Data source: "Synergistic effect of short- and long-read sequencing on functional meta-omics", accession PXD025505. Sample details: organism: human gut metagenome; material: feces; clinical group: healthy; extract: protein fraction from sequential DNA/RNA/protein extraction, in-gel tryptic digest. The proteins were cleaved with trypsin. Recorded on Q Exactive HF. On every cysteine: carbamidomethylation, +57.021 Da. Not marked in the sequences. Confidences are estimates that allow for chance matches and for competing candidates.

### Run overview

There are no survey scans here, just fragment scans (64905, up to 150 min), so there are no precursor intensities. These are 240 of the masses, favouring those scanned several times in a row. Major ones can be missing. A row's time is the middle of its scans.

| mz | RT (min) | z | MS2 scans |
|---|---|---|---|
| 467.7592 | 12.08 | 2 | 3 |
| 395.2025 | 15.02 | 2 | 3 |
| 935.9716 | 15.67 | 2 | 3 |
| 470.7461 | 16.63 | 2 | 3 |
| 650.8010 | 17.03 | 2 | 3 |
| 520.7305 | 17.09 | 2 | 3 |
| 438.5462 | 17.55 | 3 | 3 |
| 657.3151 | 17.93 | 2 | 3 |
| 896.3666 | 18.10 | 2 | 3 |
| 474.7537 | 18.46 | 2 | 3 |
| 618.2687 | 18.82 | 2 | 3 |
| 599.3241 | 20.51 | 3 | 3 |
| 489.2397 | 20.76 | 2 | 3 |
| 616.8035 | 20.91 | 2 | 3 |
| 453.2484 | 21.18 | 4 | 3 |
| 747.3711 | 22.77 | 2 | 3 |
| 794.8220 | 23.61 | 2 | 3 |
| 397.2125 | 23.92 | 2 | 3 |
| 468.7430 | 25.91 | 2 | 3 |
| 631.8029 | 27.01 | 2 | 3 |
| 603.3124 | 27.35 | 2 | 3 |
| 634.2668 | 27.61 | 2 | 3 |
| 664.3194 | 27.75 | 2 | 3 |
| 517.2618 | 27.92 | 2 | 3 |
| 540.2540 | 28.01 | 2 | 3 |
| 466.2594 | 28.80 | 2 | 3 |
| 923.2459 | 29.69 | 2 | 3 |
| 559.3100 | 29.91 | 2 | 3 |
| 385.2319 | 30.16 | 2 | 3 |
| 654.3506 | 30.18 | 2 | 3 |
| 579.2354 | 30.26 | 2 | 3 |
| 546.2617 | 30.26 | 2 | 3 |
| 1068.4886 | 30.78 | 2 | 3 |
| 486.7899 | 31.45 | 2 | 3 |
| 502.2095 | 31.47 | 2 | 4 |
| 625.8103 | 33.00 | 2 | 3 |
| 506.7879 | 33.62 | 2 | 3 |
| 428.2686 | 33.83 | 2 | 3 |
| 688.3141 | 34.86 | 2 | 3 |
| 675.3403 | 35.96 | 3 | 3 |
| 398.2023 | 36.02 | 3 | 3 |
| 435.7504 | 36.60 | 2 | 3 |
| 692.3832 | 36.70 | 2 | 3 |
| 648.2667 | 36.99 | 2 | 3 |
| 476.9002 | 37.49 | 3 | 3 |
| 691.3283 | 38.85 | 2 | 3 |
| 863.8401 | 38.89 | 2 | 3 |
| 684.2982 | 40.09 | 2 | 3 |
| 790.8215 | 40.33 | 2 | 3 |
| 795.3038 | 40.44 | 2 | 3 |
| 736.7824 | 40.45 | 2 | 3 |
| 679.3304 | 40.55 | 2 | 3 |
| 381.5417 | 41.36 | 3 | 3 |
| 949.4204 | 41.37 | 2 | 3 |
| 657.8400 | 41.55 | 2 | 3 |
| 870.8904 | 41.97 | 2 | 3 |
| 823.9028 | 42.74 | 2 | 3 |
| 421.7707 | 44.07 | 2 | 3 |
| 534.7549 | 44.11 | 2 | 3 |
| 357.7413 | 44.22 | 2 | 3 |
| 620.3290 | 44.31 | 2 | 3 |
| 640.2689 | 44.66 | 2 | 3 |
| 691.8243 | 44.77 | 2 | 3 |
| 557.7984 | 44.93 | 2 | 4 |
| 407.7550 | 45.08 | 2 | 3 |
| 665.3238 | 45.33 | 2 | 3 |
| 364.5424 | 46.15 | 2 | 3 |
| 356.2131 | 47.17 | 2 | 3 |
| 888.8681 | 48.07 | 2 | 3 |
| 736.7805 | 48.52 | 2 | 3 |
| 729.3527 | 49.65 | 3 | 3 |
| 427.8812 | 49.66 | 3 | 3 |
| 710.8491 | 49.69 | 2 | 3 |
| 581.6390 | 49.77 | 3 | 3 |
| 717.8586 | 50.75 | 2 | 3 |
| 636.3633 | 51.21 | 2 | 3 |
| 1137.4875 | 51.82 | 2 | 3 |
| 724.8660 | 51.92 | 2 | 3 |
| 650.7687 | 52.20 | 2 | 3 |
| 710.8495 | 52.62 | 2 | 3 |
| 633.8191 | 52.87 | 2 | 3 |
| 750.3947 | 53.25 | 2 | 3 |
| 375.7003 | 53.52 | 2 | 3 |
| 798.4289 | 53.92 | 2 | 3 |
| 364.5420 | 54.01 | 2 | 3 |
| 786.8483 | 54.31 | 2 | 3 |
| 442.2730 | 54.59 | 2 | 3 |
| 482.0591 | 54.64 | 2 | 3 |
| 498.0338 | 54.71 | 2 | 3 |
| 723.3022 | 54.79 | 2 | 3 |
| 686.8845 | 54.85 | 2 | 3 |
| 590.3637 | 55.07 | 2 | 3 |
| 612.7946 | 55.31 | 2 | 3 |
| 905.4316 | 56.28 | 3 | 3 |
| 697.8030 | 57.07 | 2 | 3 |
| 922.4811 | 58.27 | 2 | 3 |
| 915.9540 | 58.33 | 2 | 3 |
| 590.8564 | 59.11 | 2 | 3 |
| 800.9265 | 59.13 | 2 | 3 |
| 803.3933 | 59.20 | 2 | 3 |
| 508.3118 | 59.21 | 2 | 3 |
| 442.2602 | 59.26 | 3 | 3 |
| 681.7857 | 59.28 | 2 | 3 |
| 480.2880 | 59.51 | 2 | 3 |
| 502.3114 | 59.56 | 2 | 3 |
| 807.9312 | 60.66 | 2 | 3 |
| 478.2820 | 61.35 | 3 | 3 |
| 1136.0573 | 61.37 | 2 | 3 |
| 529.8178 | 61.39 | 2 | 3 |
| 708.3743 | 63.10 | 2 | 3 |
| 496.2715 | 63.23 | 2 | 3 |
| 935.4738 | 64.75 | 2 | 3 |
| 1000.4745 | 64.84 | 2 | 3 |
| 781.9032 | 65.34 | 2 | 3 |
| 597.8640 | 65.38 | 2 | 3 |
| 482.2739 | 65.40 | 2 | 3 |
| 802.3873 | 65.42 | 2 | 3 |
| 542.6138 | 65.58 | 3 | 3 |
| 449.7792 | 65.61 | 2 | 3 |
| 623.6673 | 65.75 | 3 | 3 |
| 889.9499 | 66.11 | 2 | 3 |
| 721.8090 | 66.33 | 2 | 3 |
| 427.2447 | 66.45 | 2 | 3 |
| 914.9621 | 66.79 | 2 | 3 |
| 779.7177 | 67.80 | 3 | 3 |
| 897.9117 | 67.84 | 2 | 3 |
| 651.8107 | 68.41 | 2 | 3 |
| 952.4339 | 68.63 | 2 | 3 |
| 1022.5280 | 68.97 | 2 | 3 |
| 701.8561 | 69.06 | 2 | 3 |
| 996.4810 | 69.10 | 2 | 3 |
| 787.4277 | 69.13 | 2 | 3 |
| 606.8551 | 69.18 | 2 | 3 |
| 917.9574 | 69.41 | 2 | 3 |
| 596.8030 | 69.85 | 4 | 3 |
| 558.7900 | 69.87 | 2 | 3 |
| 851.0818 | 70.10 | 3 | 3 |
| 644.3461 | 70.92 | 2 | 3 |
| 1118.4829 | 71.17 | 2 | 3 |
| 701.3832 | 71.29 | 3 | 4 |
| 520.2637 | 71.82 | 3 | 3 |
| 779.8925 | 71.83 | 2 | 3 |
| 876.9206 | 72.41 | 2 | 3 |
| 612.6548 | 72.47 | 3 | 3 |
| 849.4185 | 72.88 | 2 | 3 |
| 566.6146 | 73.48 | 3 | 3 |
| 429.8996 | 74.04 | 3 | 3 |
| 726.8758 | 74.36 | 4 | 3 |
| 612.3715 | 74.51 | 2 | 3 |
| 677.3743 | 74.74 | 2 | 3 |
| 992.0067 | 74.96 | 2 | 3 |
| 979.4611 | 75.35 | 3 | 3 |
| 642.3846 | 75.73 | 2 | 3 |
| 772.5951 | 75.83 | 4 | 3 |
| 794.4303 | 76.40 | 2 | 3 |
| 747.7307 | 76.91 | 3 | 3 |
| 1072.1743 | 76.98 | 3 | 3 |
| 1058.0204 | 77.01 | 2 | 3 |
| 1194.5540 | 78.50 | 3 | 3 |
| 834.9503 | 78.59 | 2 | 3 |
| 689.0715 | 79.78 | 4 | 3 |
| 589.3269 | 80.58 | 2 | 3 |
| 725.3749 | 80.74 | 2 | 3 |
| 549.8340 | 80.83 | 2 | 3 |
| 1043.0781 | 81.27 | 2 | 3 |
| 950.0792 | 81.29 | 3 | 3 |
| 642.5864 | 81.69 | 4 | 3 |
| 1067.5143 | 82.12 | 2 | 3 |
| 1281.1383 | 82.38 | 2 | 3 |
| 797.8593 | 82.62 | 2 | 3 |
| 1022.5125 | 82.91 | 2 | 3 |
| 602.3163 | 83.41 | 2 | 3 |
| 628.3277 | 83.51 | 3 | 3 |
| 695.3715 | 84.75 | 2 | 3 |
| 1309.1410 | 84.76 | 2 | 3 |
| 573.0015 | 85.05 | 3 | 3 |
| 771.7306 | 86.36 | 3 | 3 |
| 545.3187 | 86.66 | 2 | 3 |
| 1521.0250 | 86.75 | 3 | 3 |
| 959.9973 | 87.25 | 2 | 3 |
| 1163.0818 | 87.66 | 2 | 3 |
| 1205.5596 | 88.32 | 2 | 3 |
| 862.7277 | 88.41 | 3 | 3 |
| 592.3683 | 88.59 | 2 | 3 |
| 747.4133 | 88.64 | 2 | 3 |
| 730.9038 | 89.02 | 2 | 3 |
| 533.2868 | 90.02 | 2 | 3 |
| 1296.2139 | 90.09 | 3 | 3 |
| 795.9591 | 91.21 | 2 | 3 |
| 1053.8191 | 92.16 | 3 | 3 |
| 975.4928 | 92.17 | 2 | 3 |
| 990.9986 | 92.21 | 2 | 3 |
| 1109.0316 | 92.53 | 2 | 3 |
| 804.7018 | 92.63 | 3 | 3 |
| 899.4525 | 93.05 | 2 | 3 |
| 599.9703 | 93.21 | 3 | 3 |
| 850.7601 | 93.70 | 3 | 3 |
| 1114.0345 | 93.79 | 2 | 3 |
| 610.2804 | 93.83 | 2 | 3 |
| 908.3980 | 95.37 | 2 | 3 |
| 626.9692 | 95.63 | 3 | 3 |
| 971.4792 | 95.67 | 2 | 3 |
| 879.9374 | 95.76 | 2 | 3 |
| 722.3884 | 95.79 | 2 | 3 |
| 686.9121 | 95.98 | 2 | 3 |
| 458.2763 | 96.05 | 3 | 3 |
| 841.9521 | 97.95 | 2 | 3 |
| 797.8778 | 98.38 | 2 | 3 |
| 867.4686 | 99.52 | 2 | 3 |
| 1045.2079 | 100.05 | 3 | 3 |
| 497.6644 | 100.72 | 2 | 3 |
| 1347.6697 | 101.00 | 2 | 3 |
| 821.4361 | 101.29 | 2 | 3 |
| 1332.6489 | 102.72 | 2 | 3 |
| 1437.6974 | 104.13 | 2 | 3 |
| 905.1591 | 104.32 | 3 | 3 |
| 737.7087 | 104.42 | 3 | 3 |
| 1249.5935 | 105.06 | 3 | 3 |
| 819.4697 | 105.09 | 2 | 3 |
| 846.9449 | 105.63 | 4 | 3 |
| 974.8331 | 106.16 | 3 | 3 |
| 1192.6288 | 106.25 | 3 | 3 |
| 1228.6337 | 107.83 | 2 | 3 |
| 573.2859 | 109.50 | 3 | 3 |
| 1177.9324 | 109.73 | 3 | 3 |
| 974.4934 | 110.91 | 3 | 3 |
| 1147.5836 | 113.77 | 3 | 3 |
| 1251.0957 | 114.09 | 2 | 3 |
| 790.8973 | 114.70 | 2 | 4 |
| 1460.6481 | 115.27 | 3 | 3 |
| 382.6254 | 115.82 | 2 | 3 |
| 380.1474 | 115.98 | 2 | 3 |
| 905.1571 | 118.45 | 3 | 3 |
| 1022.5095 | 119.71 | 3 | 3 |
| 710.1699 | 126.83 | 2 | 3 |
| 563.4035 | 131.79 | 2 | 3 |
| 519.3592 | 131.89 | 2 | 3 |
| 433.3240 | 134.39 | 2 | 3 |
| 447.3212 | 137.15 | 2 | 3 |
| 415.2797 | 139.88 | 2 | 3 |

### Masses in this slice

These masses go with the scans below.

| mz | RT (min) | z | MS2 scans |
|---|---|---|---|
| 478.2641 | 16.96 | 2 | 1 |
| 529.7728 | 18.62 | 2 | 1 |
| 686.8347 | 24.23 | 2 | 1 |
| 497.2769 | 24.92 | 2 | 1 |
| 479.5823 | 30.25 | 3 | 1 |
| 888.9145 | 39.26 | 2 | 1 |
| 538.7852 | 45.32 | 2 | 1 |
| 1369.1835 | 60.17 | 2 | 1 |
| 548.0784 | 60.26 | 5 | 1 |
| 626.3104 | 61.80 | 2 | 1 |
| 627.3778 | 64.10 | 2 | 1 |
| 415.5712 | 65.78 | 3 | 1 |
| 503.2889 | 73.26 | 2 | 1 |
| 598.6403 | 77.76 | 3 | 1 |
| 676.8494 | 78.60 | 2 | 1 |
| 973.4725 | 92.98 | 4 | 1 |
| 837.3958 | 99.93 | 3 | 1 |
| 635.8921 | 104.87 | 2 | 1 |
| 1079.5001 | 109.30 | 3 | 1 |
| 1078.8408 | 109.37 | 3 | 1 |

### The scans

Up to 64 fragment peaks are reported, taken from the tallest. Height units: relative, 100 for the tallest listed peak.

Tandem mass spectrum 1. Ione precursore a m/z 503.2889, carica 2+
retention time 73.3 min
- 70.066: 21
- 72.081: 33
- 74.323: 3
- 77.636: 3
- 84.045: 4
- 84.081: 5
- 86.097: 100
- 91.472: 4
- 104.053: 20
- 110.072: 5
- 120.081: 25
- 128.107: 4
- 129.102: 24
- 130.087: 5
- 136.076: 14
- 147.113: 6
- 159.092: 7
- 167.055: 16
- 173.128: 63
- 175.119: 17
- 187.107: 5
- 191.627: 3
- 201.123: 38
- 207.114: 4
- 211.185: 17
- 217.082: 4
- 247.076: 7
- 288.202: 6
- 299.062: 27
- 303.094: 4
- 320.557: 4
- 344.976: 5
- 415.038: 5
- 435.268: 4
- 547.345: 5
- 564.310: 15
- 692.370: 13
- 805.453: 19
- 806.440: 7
Peak assignments: Imm-E-H2O (84.045); Imm-L/I (86.097); Imm-F (120.081); a2 (173.128); y1 (175.119); b2 (201.123); y2 (288.202); y3 (435.268); y4 (564.310); y5 (692.370); y6 (805.453)
Best candidate: SILQEFIR
ID confidence: high

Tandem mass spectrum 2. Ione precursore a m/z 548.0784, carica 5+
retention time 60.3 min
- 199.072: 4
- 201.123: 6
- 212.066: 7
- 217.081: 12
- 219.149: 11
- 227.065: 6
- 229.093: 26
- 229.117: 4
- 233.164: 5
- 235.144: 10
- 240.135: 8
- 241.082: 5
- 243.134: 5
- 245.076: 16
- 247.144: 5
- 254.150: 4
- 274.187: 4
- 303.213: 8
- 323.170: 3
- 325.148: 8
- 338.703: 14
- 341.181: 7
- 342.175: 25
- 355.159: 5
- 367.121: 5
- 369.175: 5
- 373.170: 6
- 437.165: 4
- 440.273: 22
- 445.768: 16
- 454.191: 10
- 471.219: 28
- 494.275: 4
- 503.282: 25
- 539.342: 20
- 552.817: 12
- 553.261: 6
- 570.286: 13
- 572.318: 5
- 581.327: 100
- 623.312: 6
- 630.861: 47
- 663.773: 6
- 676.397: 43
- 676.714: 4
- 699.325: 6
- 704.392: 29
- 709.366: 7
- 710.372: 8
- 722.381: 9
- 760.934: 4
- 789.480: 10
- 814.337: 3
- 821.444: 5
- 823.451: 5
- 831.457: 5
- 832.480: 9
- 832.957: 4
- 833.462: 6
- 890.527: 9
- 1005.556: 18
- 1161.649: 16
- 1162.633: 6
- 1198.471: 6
Peak assignments: int DT-H2O (199.072); int SL (201.123); b2-NH3 (212.066); int DT (217.081); int FV-CO (219.149); int ED-H2O (227.065); b2 (229.093); int EV (229.117); int LE (243.134); int ED (245.076); int FV (247.144); y2 (303.213); b3-NH3 (325.148); y5(2+) (338.703); b3 (342.175); int GVDT (373.170); y3 (440.273); y7(2+) (445.768); b4-NH3 (454.191); b4 (471.219); y8-H2O(2+) (494.275); y8(2+) (503.282); y4 (539.342); y9(2+) (552.817); b5-NH3 (553.261); b5 (570.286); y10-H2O(2+) (572.318); y10(2+) (581.327); y11(2+) (630.861); y5 (676.397); b6 (699.325); y12(2+) (704.392); y13(2+) (760.934); y6 (789.480); y15(2+) (832.957); y15(2+) M+1 (833.462); y7 (890.527); y8 (1005.556); y10 (1161.649); b11-H2O (1198.471)
Best candidate: NNLEVEDEEGSLFVGVDTIHVHKR
ID confidence: high

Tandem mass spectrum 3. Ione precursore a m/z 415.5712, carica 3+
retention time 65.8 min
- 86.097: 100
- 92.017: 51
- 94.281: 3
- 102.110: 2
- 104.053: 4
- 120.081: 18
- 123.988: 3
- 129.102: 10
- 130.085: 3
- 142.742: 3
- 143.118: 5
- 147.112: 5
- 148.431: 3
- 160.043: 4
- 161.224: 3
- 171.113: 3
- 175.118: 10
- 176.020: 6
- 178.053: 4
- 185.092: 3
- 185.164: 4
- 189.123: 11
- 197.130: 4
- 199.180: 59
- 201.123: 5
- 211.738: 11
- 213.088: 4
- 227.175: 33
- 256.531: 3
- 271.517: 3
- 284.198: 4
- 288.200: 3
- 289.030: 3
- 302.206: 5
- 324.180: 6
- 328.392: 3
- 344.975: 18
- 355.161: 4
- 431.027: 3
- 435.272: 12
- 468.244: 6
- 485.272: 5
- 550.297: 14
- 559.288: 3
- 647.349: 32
Peak assignments: Imm-L/I (86.097); Imm-F (120.081); y1 (175.118); int PD-CO (185.092); int PD (213.088); y2 (288.200); y5(2+) (324.180); y3 (435.272); b4-NH3 (468.244); b4 (485.272); y4 (550.297); y5 (647.349)
Best candidate: KDIQIPDFLR
ID confidence: fairly high

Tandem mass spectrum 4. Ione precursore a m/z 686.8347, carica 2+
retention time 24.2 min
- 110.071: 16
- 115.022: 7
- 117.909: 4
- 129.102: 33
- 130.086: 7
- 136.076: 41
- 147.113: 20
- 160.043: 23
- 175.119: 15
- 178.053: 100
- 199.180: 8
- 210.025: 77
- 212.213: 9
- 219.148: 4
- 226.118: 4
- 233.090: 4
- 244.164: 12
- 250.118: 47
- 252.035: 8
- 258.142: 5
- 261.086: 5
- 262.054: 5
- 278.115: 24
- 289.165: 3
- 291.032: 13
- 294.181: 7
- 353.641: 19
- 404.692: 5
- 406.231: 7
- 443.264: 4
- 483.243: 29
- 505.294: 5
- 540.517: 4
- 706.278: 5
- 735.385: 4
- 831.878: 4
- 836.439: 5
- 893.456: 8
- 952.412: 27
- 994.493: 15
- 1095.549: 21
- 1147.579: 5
Peak assignments: y1-H2O (129.102); y1-NH3 (130.086); Imm-Y (136.076); y1 (147.113); a2 (250.118); b2-NH3 (261.086); b2 (278.115); y4 (406.231); y5 (505.294); y7 (735.385); y8 (836.439); y9 (893.456); y10 (994.493); y11 (1095.549)
Best candidate: NYTTGTTEVTASK
ID confidence: high

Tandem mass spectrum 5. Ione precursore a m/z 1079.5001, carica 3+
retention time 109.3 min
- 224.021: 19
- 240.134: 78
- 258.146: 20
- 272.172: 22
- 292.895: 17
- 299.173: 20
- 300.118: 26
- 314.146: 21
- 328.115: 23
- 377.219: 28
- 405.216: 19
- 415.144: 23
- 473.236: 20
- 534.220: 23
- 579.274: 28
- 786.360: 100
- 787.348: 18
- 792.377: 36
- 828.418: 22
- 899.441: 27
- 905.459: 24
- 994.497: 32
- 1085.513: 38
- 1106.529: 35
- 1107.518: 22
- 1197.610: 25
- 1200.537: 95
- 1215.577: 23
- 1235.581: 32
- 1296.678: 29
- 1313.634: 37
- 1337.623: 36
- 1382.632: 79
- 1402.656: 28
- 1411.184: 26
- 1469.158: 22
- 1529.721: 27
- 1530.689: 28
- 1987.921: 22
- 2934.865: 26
Peak assignments: b3 (300.118); int PDD (328.115); b4 (415.144); y5 (579.274); y7 (792.377); y8 (905.459); y10 (1106.529); y11 (1235.581); y23(2+) (1337.623); y12 (1382.632); y24-NH3(2+) (1402.656); y24(2+) (1411.184); y13 (1529.721)
Best candidate: SPDDFDEETLTTINKFFENSLNVSETSR at M+1
ID confidence: fairly high

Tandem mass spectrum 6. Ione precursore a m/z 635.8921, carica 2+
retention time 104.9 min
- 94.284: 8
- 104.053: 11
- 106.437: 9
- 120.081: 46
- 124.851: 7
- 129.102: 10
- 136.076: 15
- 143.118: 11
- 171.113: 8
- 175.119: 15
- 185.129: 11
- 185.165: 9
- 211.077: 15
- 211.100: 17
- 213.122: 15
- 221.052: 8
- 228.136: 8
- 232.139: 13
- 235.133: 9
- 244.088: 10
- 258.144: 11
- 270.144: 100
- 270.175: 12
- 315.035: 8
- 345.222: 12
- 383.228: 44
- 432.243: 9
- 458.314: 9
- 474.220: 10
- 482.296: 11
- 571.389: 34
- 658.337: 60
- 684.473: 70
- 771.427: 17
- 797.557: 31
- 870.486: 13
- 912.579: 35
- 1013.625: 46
Peak assignments: y1 (175.119); y2 (232.139); b3 (258.144); y3 (345.222); y4 (458.314); b5 (474.220); y5 (571.389); y6 (684.473); y7 (797.557); y8 (912.579); y9 (1013.625)
Best candidate: SGITDILIILGR
ID confidence: high

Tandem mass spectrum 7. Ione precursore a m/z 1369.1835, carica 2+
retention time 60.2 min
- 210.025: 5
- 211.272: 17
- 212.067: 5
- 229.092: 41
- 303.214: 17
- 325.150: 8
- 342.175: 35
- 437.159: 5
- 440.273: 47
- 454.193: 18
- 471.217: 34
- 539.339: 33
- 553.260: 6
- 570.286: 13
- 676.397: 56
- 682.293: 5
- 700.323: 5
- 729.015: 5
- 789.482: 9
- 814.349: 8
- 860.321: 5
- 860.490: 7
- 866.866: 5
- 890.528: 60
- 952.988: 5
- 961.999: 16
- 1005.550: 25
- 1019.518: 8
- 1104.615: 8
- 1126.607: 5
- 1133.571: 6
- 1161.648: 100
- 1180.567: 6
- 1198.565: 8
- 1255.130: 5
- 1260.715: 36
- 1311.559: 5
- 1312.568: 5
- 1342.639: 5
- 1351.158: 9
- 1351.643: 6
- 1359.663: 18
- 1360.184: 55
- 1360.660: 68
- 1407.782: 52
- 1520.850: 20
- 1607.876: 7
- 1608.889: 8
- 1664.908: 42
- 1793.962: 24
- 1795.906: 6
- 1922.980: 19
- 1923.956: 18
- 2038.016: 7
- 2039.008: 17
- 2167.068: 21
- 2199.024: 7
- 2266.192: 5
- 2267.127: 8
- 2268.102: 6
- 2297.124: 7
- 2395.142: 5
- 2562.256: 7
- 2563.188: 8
Peak assignments: b2-NH3 (212.067); b2 (229.092); y2 (303.214); b3-NH3 (325.150); b3 (342.175); y3 (440.273); b4-NH3 (454.193); b4 (471.217); y4 (539.339); b5-NH3 (553.260); b5 (570.286); y5 (676.397); b6-NH3 (682.293); y6 (789.482); b7 (814.349); y7 (890.528); y17-H2O(2+) (952.988); y17(2+) (961.999); y8 (1005.550); y18(2+) (1019.518); y9 (1104.615); y20(2+) (1133.571); y10 (1161.648); y11 (1260.715); b12-H2O (1311.559); b12-NH3 (1312.568); precursor-H2O(2+) (1359.663); precursor-NH3(2+) (1360.184); y12 (1407.782); y13 (1520.850); y14 (1607.876); y14 M+1 (1608.889); y15 (1664.908); y16 (1793.962); y17 (1922.980); y18 (2038.016); y18 M+1 (2039.008); y19 (2167.068); b21 (2297.124); y21 (2395.142); b23 (2562.256)
Best candidate: NNLEVEDEEGSLFVGVDTIHVHKR at M+1
ID confidence: high

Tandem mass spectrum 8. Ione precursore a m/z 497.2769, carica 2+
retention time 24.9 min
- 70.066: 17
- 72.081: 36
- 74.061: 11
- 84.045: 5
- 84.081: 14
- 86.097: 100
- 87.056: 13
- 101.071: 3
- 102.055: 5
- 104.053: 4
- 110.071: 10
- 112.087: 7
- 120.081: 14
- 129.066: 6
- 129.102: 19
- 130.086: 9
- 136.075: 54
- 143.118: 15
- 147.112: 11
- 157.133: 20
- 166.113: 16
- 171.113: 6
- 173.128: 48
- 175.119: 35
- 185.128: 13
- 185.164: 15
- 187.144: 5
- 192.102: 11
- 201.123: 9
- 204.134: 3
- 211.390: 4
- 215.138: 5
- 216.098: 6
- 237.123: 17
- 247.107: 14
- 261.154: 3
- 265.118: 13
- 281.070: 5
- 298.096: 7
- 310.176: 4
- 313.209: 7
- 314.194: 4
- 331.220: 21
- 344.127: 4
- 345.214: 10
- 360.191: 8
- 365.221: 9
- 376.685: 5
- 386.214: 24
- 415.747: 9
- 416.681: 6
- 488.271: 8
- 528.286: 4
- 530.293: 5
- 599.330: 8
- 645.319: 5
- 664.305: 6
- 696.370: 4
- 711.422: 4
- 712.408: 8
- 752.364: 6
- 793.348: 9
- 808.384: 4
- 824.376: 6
Peak assignments: Imm-V (72.081); Imm-T (74.061); Imm-L/I (86.097); Imm-R-NH3 (112.087); Imm-Y (136.075); int AV-CO (143.118); int LA-CO (157.133); int AV (171.113); y1 (175.119); int LA (185.128); int TL-CO (187.144); int TL (215.138); a2 (237.123); b2-H2O (247.107); b2 (265.118); y2-H2O (313.209); y2-NH3 (314.194); y2 (331.220); b3-H2O (360.191); y6(2+) (365.221); y7(2+) (415.747); precursor-H2O(2+) (488.271); y4-NH3 (528.286); b5-H2O (530.293); y5-NH3 (599.330); b6-H2O (645.319); y6-H2O (711.422); y6-NH3 (712.408)
Best candidate: YTLAVDRR
ID confidence: high

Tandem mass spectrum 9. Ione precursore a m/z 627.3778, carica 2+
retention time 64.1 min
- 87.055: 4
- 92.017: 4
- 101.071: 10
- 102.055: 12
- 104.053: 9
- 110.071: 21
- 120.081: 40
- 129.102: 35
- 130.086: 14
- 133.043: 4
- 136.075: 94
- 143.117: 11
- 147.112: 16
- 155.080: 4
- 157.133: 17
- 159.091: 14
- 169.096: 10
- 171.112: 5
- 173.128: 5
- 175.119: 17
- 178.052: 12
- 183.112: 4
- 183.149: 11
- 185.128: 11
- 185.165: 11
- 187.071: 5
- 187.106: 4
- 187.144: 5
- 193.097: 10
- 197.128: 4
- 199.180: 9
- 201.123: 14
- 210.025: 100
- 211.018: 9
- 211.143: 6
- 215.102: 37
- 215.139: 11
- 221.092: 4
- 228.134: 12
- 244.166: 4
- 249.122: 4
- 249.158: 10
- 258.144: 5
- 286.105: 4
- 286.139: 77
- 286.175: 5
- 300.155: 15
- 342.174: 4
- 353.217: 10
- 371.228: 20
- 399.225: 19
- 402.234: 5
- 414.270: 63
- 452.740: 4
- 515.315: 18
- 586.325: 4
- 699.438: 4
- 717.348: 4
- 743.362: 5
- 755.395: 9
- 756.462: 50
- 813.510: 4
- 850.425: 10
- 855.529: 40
Peak assignments: y1-H2O (129.102); y1-NH3 (130.086); y1 (147.112); a2 (187.106); b2 (215.102); int VGA (228.134); a3 (258.144); b3 (286.139); int AIT (286.175); int DAI (300.155); a4 (371.228); b4 (399.225); y4 (414.270); y5 (515.315); y7 (699.438); y8 (756.462); y9 (855.529)
Best candidate: VDAIVGAITPGLK
ID confidence: high

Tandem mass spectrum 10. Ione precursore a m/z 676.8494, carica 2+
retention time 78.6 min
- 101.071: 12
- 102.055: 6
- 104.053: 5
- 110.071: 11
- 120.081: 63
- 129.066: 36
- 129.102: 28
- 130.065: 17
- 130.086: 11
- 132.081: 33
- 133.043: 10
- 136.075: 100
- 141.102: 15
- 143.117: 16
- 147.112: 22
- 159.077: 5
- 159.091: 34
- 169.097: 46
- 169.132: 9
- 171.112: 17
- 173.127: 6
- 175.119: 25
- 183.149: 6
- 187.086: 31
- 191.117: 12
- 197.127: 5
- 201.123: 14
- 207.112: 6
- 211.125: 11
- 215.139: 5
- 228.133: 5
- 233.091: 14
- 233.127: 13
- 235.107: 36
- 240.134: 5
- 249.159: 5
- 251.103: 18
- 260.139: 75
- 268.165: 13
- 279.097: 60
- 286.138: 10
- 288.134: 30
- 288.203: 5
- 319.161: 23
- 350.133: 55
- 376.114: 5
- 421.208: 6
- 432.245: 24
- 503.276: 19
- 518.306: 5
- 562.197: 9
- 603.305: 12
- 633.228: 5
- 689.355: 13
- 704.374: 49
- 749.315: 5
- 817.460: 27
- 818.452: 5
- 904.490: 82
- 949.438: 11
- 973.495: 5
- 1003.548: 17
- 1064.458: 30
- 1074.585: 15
Peak assignments: Imm-E (102.055); Imm-M (104.053); Imm-Y (136.075); y1 (175.119); a2 (251.103); b2 (279.097); int DAV (286.138); y2 (288.203); b3 (350.133); y4 (518.306); y6 (704.374); y7 (817.460); y8 (904.490); y9 (1003.548); y10 (1074.585)
Best candidate: YDAVSLGEVMLR
ID confidence: high

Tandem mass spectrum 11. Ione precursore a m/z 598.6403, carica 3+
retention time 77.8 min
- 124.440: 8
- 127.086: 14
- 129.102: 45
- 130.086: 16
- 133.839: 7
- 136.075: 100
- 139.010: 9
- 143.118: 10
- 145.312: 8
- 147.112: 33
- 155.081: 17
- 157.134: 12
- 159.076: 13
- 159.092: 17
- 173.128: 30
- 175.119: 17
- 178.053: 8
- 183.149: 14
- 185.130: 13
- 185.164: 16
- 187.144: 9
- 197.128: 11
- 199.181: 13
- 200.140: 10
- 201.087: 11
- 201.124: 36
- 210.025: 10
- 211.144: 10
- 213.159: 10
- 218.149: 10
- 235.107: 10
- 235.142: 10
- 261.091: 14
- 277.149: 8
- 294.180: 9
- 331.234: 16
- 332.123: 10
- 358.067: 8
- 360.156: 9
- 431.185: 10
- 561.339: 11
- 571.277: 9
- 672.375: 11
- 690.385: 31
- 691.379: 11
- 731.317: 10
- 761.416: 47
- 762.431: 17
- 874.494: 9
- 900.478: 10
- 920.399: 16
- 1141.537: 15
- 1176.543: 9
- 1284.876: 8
Peak assignments: y1-H2O (129.102); y1-NH3 (130.086); y1 (147.112); a2 (173.128); y2-H2O (200.140); b2 (201.124); y2 (218.149); y3 (331.234); int EMV (360.156); y5 (561.339); y6-H2O (672.375); y6 (690.385); y7 (761.416); y8 (874.494); b8 (920.399)
Best candidate: VTDKDTMEIAEMVLAK
ID confidence: high

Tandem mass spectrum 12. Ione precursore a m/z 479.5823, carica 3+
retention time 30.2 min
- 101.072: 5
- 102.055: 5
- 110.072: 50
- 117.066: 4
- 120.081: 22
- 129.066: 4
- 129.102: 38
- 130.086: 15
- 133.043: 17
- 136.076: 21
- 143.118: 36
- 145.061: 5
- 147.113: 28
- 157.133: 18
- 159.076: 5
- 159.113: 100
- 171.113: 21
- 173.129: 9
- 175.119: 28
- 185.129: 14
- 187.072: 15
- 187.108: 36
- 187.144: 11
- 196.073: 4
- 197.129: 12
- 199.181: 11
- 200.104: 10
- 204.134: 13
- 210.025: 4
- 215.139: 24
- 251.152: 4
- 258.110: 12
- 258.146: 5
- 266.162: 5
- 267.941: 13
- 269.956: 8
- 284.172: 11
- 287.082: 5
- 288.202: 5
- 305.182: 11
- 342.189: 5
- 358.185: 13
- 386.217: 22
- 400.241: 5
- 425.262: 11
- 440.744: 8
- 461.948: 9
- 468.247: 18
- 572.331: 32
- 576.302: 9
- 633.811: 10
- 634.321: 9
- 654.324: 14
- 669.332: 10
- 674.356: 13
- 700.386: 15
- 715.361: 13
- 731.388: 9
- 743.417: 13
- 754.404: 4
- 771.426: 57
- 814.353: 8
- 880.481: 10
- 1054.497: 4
Peak assignments: Imm-Q (101.072); Imm-E (102.055); Imm-H (110.072); Imm-F (120.081); y1-H2O (129.102); y1-NH3 (130.086); a2 (143.118); y1 (147.113); b2 (171.113); int ADA (258.110); a3 (258.146); y2-H2O (266.162); y2 (284.172); y7(2+) (440.744); y10(2+) (576.302); y11(2+) (633.811); y12(2+) (669.332); y6 (743.417); y7 (880.481)
Best candidate: VADAAEHFAQLHK
ID confidence: high

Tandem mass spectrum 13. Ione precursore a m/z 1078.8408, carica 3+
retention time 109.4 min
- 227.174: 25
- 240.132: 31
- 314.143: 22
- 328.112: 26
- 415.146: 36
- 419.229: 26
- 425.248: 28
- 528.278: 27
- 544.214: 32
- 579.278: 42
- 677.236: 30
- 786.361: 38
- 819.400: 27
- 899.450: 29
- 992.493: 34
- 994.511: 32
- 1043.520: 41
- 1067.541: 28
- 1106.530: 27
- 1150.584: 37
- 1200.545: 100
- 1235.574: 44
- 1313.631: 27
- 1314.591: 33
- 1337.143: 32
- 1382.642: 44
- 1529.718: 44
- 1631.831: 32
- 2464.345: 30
Peak assignments: int PDD (328.112); b4 (415.146); y5 (579.278); b6 (677.236); y9 (992.493); y18(2+) (1043.520); y10 (1106.530); y20(2+) (1150.584); y11 (1235.574); y23(2+) (1337.143); y12 (1382.642); y13 (1529.718)
Best candidate: SPDDFDEETLVTIDKFFENSLNVSETSR
ID confidence: fairly high

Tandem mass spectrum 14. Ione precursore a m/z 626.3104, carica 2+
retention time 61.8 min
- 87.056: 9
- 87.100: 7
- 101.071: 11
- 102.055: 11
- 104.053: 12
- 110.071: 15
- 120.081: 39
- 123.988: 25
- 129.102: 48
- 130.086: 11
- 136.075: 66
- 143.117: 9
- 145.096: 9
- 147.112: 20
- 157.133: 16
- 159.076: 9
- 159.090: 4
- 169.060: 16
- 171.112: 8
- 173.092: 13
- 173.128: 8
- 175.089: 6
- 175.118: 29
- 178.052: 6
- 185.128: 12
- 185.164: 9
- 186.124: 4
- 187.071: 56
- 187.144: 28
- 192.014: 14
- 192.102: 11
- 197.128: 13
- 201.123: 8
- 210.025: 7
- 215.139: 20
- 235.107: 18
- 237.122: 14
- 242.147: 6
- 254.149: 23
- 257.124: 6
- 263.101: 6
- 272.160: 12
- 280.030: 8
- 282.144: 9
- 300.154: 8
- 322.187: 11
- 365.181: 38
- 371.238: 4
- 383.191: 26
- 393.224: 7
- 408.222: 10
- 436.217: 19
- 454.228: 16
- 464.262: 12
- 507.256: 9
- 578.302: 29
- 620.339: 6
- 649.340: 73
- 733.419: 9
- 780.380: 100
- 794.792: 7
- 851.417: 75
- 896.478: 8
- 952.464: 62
Peak assignments: Imm-N (87.056); a1 (102.055); Imm-M (104.053); Imm-F (120.081); int GL-CO (143.117); int TA-CO (145.096); a2 (159.076); b2-H2O (169.060); int GL (171.112); int TA (173.092); y1 (175.118); b2 (187.071); int LT-CO (187.144); int LT-H2O (197.128); int LT (215.139); int ANA (257.124); a3 (272.160); b3-H2O (282.144); b3 (300.154); y2 (322.187); b4-H2O (383.191); y3 (393.224); b5-H2O (454.228); y4 (464.262); y5 (578.302); y6 (649.340); y7 (780.380); y8 (851.417); y9 (952.464)
Best candidate: EGLTAMANAAFR
ID confidence: high

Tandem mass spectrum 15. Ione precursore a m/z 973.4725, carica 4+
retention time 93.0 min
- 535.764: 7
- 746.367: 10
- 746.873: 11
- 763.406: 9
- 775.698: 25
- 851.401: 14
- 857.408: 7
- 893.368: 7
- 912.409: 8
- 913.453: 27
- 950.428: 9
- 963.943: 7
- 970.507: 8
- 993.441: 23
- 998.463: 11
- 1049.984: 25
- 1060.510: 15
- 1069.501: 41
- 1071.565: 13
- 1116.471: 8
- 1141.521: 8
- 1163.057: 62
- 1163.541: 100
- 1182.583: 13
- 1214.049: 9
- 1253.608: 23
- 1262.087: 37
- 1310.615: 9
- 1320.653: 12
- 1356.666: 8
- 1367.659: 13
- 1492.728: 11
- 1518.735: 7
Peak assignments: y14(2+) (746.367); y14(2+) M+1 (746.873); y7 (763.406); y21(3+) (775.698); b8 (851.401); y18(2+) (993.441); b9 (998.463); y19(2+) (1049.984); b10 (1069.501); b11 (1182.583); b12 (1253.608); y23(2+) (1262.087); b13 (1367.659)
Best candidate: SMADHPIVFALANPTPEISYEDAMASRPDVLMSTGR at M+1
ID confidence: medium
Alternative assignments: SMADHPIVFALANPTPEISYEDAM[+15.9949]AARPDVLMSTGR at M+1 (very low)
The fragments do not clearly separate these candidates.

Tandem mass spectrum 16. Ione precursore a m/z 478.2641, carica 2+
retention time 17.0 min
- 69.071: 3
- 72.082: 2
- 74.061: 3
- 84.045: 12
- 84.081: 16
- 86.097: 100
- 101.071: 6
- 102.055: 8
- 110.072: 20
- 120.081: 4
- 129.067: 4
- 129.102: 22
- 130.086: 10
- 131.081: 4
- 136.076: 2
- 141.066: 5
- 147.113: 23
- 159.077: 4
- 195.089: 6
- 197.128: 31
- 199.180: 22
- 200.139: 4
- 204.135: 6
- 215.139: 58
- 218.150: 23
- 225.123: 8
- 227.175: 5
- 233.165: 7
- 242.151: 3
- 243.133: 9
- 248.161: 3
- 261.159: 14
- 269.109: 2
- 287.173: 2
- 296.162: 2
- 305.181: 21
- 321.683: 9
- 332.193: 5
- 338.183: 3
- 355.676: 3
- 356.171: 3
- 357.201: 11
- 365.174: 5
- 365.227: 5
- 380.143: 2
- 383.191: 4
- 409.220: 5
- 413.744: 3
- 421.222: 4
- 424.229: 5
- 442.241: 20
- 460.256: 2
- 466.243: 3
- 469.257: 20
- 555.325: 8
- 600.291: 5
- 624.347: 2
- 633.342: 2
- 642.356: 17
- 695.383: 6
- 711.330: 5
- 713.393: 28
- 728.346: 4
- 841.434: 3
Peak assignments: Imm-T (74.061); Imm-E-H2O (84.045); Imm-K-NH3 (84.081); Imm-L/I (86.097); a1 (102.055); Imm-H (110.072); y1-H2O (129.102); y1-NH3 (130.086); int AS-CO (131.081); int AS-H2O (141.066); y1 (147.113); int AS (159.077); int HG (195.089); a2 (215.139); b2-H2O (225.123); b2 (243.133); y2 (248.161); y3-H2O (287.173); b3-H2O (296.162); y3 (305.181); y6(2+) (321.683); int SLH (338.183); y7(2+) (357.201); b4-H2O (383.191); int ASLH (409.220); y8(2+) (413.744); y4-H2O (424.229); y4 (442.241); precursor-H2O(2+) (469.257); y5 (555.325); y6-H2O (624.347); b6-H2O (633.342); y6 (642.356); y7-H2O (695.383); y7 (713.393)
Best candidate: ELASLHGTK
ID confidence: high

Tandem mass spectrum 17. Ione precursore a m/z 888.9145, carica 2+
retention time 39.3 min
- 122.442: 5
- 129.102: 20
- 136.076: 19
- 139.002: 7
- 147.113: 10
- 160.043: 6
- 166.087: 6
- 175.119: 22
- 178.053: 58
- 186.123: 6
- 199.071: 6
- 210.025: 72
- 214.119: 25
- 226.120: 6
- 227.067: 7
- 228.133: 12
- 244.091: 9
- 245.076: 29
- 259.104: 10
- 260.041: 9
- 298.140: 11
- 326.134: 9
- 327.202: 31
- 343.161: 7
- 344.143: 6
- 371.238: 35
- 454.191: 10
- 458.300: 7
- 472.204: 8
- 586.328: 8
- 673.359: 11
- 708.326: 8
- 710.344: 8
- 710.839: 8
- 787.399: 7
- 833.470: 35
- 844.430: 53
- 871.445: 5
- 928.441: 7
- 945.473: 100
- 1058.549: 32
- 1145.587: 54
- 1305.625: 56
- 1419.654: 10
Peak assignments: y1 (175.119); b2-H2O (227.067); int VQ (228.133); b2 (245.076); int GNS (259.104); b3-H2O (326.134); int DVQ (343.161); b3 (344.143); y3 (371.238); b4-H2O (454.191); b4 (472.204); y5 (586.328); y6 (673.359); y7 (787.399); y8 (844.430); y9-NH3 (928.441); y9 (945.473); y10 (1058.549); y11 (1145.587); y12 (1305.625)
Best candidate: EDVQCSITGNSTNPVR
ID confidence: high

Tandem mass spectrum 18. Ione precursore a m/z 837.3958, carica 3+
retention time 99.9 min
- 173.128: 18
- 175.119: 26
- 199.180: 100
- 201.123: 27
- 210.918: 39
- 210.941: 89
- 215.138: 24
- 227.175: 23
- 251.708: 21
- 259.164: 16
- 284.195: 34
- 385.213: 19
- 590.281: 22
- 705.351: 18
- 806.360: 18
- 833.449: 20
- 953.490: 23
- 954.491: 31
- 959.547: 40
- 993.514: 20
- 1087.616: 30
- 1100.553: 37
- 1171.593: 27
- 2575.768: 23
Peak assignments: no assignments
Best candidate: none found

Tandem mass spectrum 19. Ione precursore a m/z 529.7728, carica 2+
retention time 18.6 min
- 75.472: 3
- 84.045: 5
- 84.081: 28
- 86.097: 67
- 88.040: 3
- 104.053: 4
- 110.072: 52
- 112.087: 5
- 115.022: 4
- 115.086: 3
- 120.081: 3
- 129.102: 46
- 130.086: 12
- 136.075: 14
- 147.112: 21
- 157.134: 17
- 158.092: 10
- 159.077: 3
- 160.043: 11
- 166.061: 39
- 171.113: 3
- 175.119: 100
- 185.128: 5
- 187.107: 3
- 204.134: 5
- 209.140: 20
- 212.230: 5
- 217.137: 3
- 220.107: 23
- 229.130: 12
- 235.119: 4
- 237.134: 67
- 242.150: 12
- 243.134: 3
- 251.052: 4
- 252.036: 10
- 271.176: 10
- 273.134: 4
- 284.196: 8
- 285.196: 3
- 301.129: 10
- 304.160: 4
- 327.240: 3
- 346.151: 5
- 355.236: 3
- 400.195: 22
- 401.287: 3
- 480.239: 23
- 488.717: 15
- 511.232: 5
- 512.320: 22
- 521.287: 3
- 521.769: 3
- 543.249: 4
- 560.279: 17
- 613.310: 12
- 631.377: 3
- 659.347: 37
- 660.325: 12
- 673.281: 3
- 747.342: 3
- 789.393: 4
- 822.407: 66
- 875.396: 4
Peak assignments: Imm-D (88.040); Imm-H (110.072); Imm-R-NH3 (112.087); Imm-Y (136.075); y1-NH3 (158.092); y1 (175.119); a2 (209.140); b2 (237.134); int HY-CO (273.134); int HY (301.129); b3 (400.195); y8(2+) (480.239); y5-NH3 (543.249); y5 (560.279); y6 (659.347); y7 (822.407)
Best candidate: VHYVGVNDR
ID confidence: fairly high

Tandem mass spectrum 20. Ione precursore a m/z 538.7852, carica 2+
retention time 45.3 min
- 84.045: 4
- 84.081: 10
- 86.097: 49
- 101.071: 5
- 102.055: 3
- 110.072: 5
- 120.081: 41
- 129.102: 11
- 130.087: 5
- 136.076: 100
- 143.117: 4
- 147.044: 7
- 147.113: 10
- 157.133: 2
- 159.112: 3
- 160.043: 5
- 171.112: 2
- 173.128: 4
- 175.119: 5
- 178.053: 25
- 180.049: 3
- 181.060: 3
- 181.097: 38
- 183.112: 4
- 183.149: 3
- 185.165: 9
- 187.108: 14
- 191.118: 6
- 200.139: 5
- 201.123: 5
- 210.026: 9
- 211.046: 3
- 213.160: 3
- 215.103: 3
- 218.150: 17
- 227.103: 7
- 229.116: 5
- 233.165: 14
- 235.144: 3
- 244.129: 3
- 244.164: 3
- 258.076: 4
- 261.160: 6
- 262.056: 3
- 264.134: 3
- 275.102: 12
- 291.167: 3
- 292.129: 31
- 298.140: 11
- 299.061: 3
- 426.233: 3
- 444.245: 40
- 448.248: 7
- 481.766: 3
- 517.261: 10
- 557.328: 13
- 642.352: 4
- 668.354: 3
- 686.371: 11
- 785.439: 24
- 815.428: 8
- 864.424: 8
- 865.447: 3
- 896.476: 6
Peak assignments: Imm-E-H2O (84.045); Imm-K-NH3 (84.081); Imm-L/I (86.097); Imm-Q (101.071); Imm-E (102.055); y1-H2O (129.102); y1-NH3 (130.087); Imm-Y (136.076); y1 (147.113); y2-H2O (200.139); y2-NH3 (201.123); y2 (218.150); int PE (227.103); int VE (229.116); a2 (264.134); b2-NH3 (275.102); b2 (292.129); int PEA (298.140); y4-H2O (426.233); y4 (444.245); y8-H2O(2+) (448.248); y5 (557.328); y6-H2O (668.354); y6 (686.371); y7 (785.439); y8-NH3 (896.476)
Best candidate: YQVELPEAK
ID confidence: high

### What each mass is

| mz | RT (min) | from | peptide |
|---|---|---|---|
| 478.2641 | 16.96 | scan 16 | ELASLHGTK |
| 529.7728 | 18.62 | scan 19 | VHYVGVNDR |
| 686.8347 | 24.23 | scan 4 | NYTTGTTEVTASK |
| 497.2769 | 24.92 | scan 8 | YTLAVDRR |
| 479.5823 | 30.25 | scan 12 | VADAAEHFAQLHK |
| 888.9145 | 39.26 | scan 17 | EDVQCSITGNSTNPVR |
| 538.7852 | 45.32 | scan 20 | YQVELPEAK |
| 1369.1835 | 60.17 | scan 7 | NNLEVEDEEGSLFVGVDTIHVHKR at M+1 |
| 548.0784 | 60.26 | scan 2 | NNLEVEDEEGSLFVGVDTIHVHKR |
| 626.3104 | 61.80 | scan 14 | EGLTAMANAAFR |
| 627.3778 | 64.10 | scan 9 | VDAIVGAITPGLK |
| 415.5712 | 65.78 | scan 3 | KDIQIPDFLR |
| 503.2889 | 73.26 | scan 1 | SILQEFIR |
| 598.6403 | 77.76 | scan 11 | VTDKDTMEIAEMVLAK |
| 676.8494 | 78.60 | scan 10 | YDAVSLGEVMLR |
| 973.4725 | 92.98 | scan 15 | SMADHPIVFALANPTPEISYEDAMASRPDVLMSTGR at M+1 (uncertain) |
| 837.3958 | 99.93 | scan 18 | unlabelled |
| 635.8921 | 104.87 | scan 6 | SGITDILIILGR |
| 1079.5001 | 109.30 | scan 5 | SPDDFDEETLTTINKFFENSLNVSETSR at M+1 |
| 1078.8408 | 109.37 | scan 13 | SPDDFDEETLVTIDKFFENSLNVSETSR |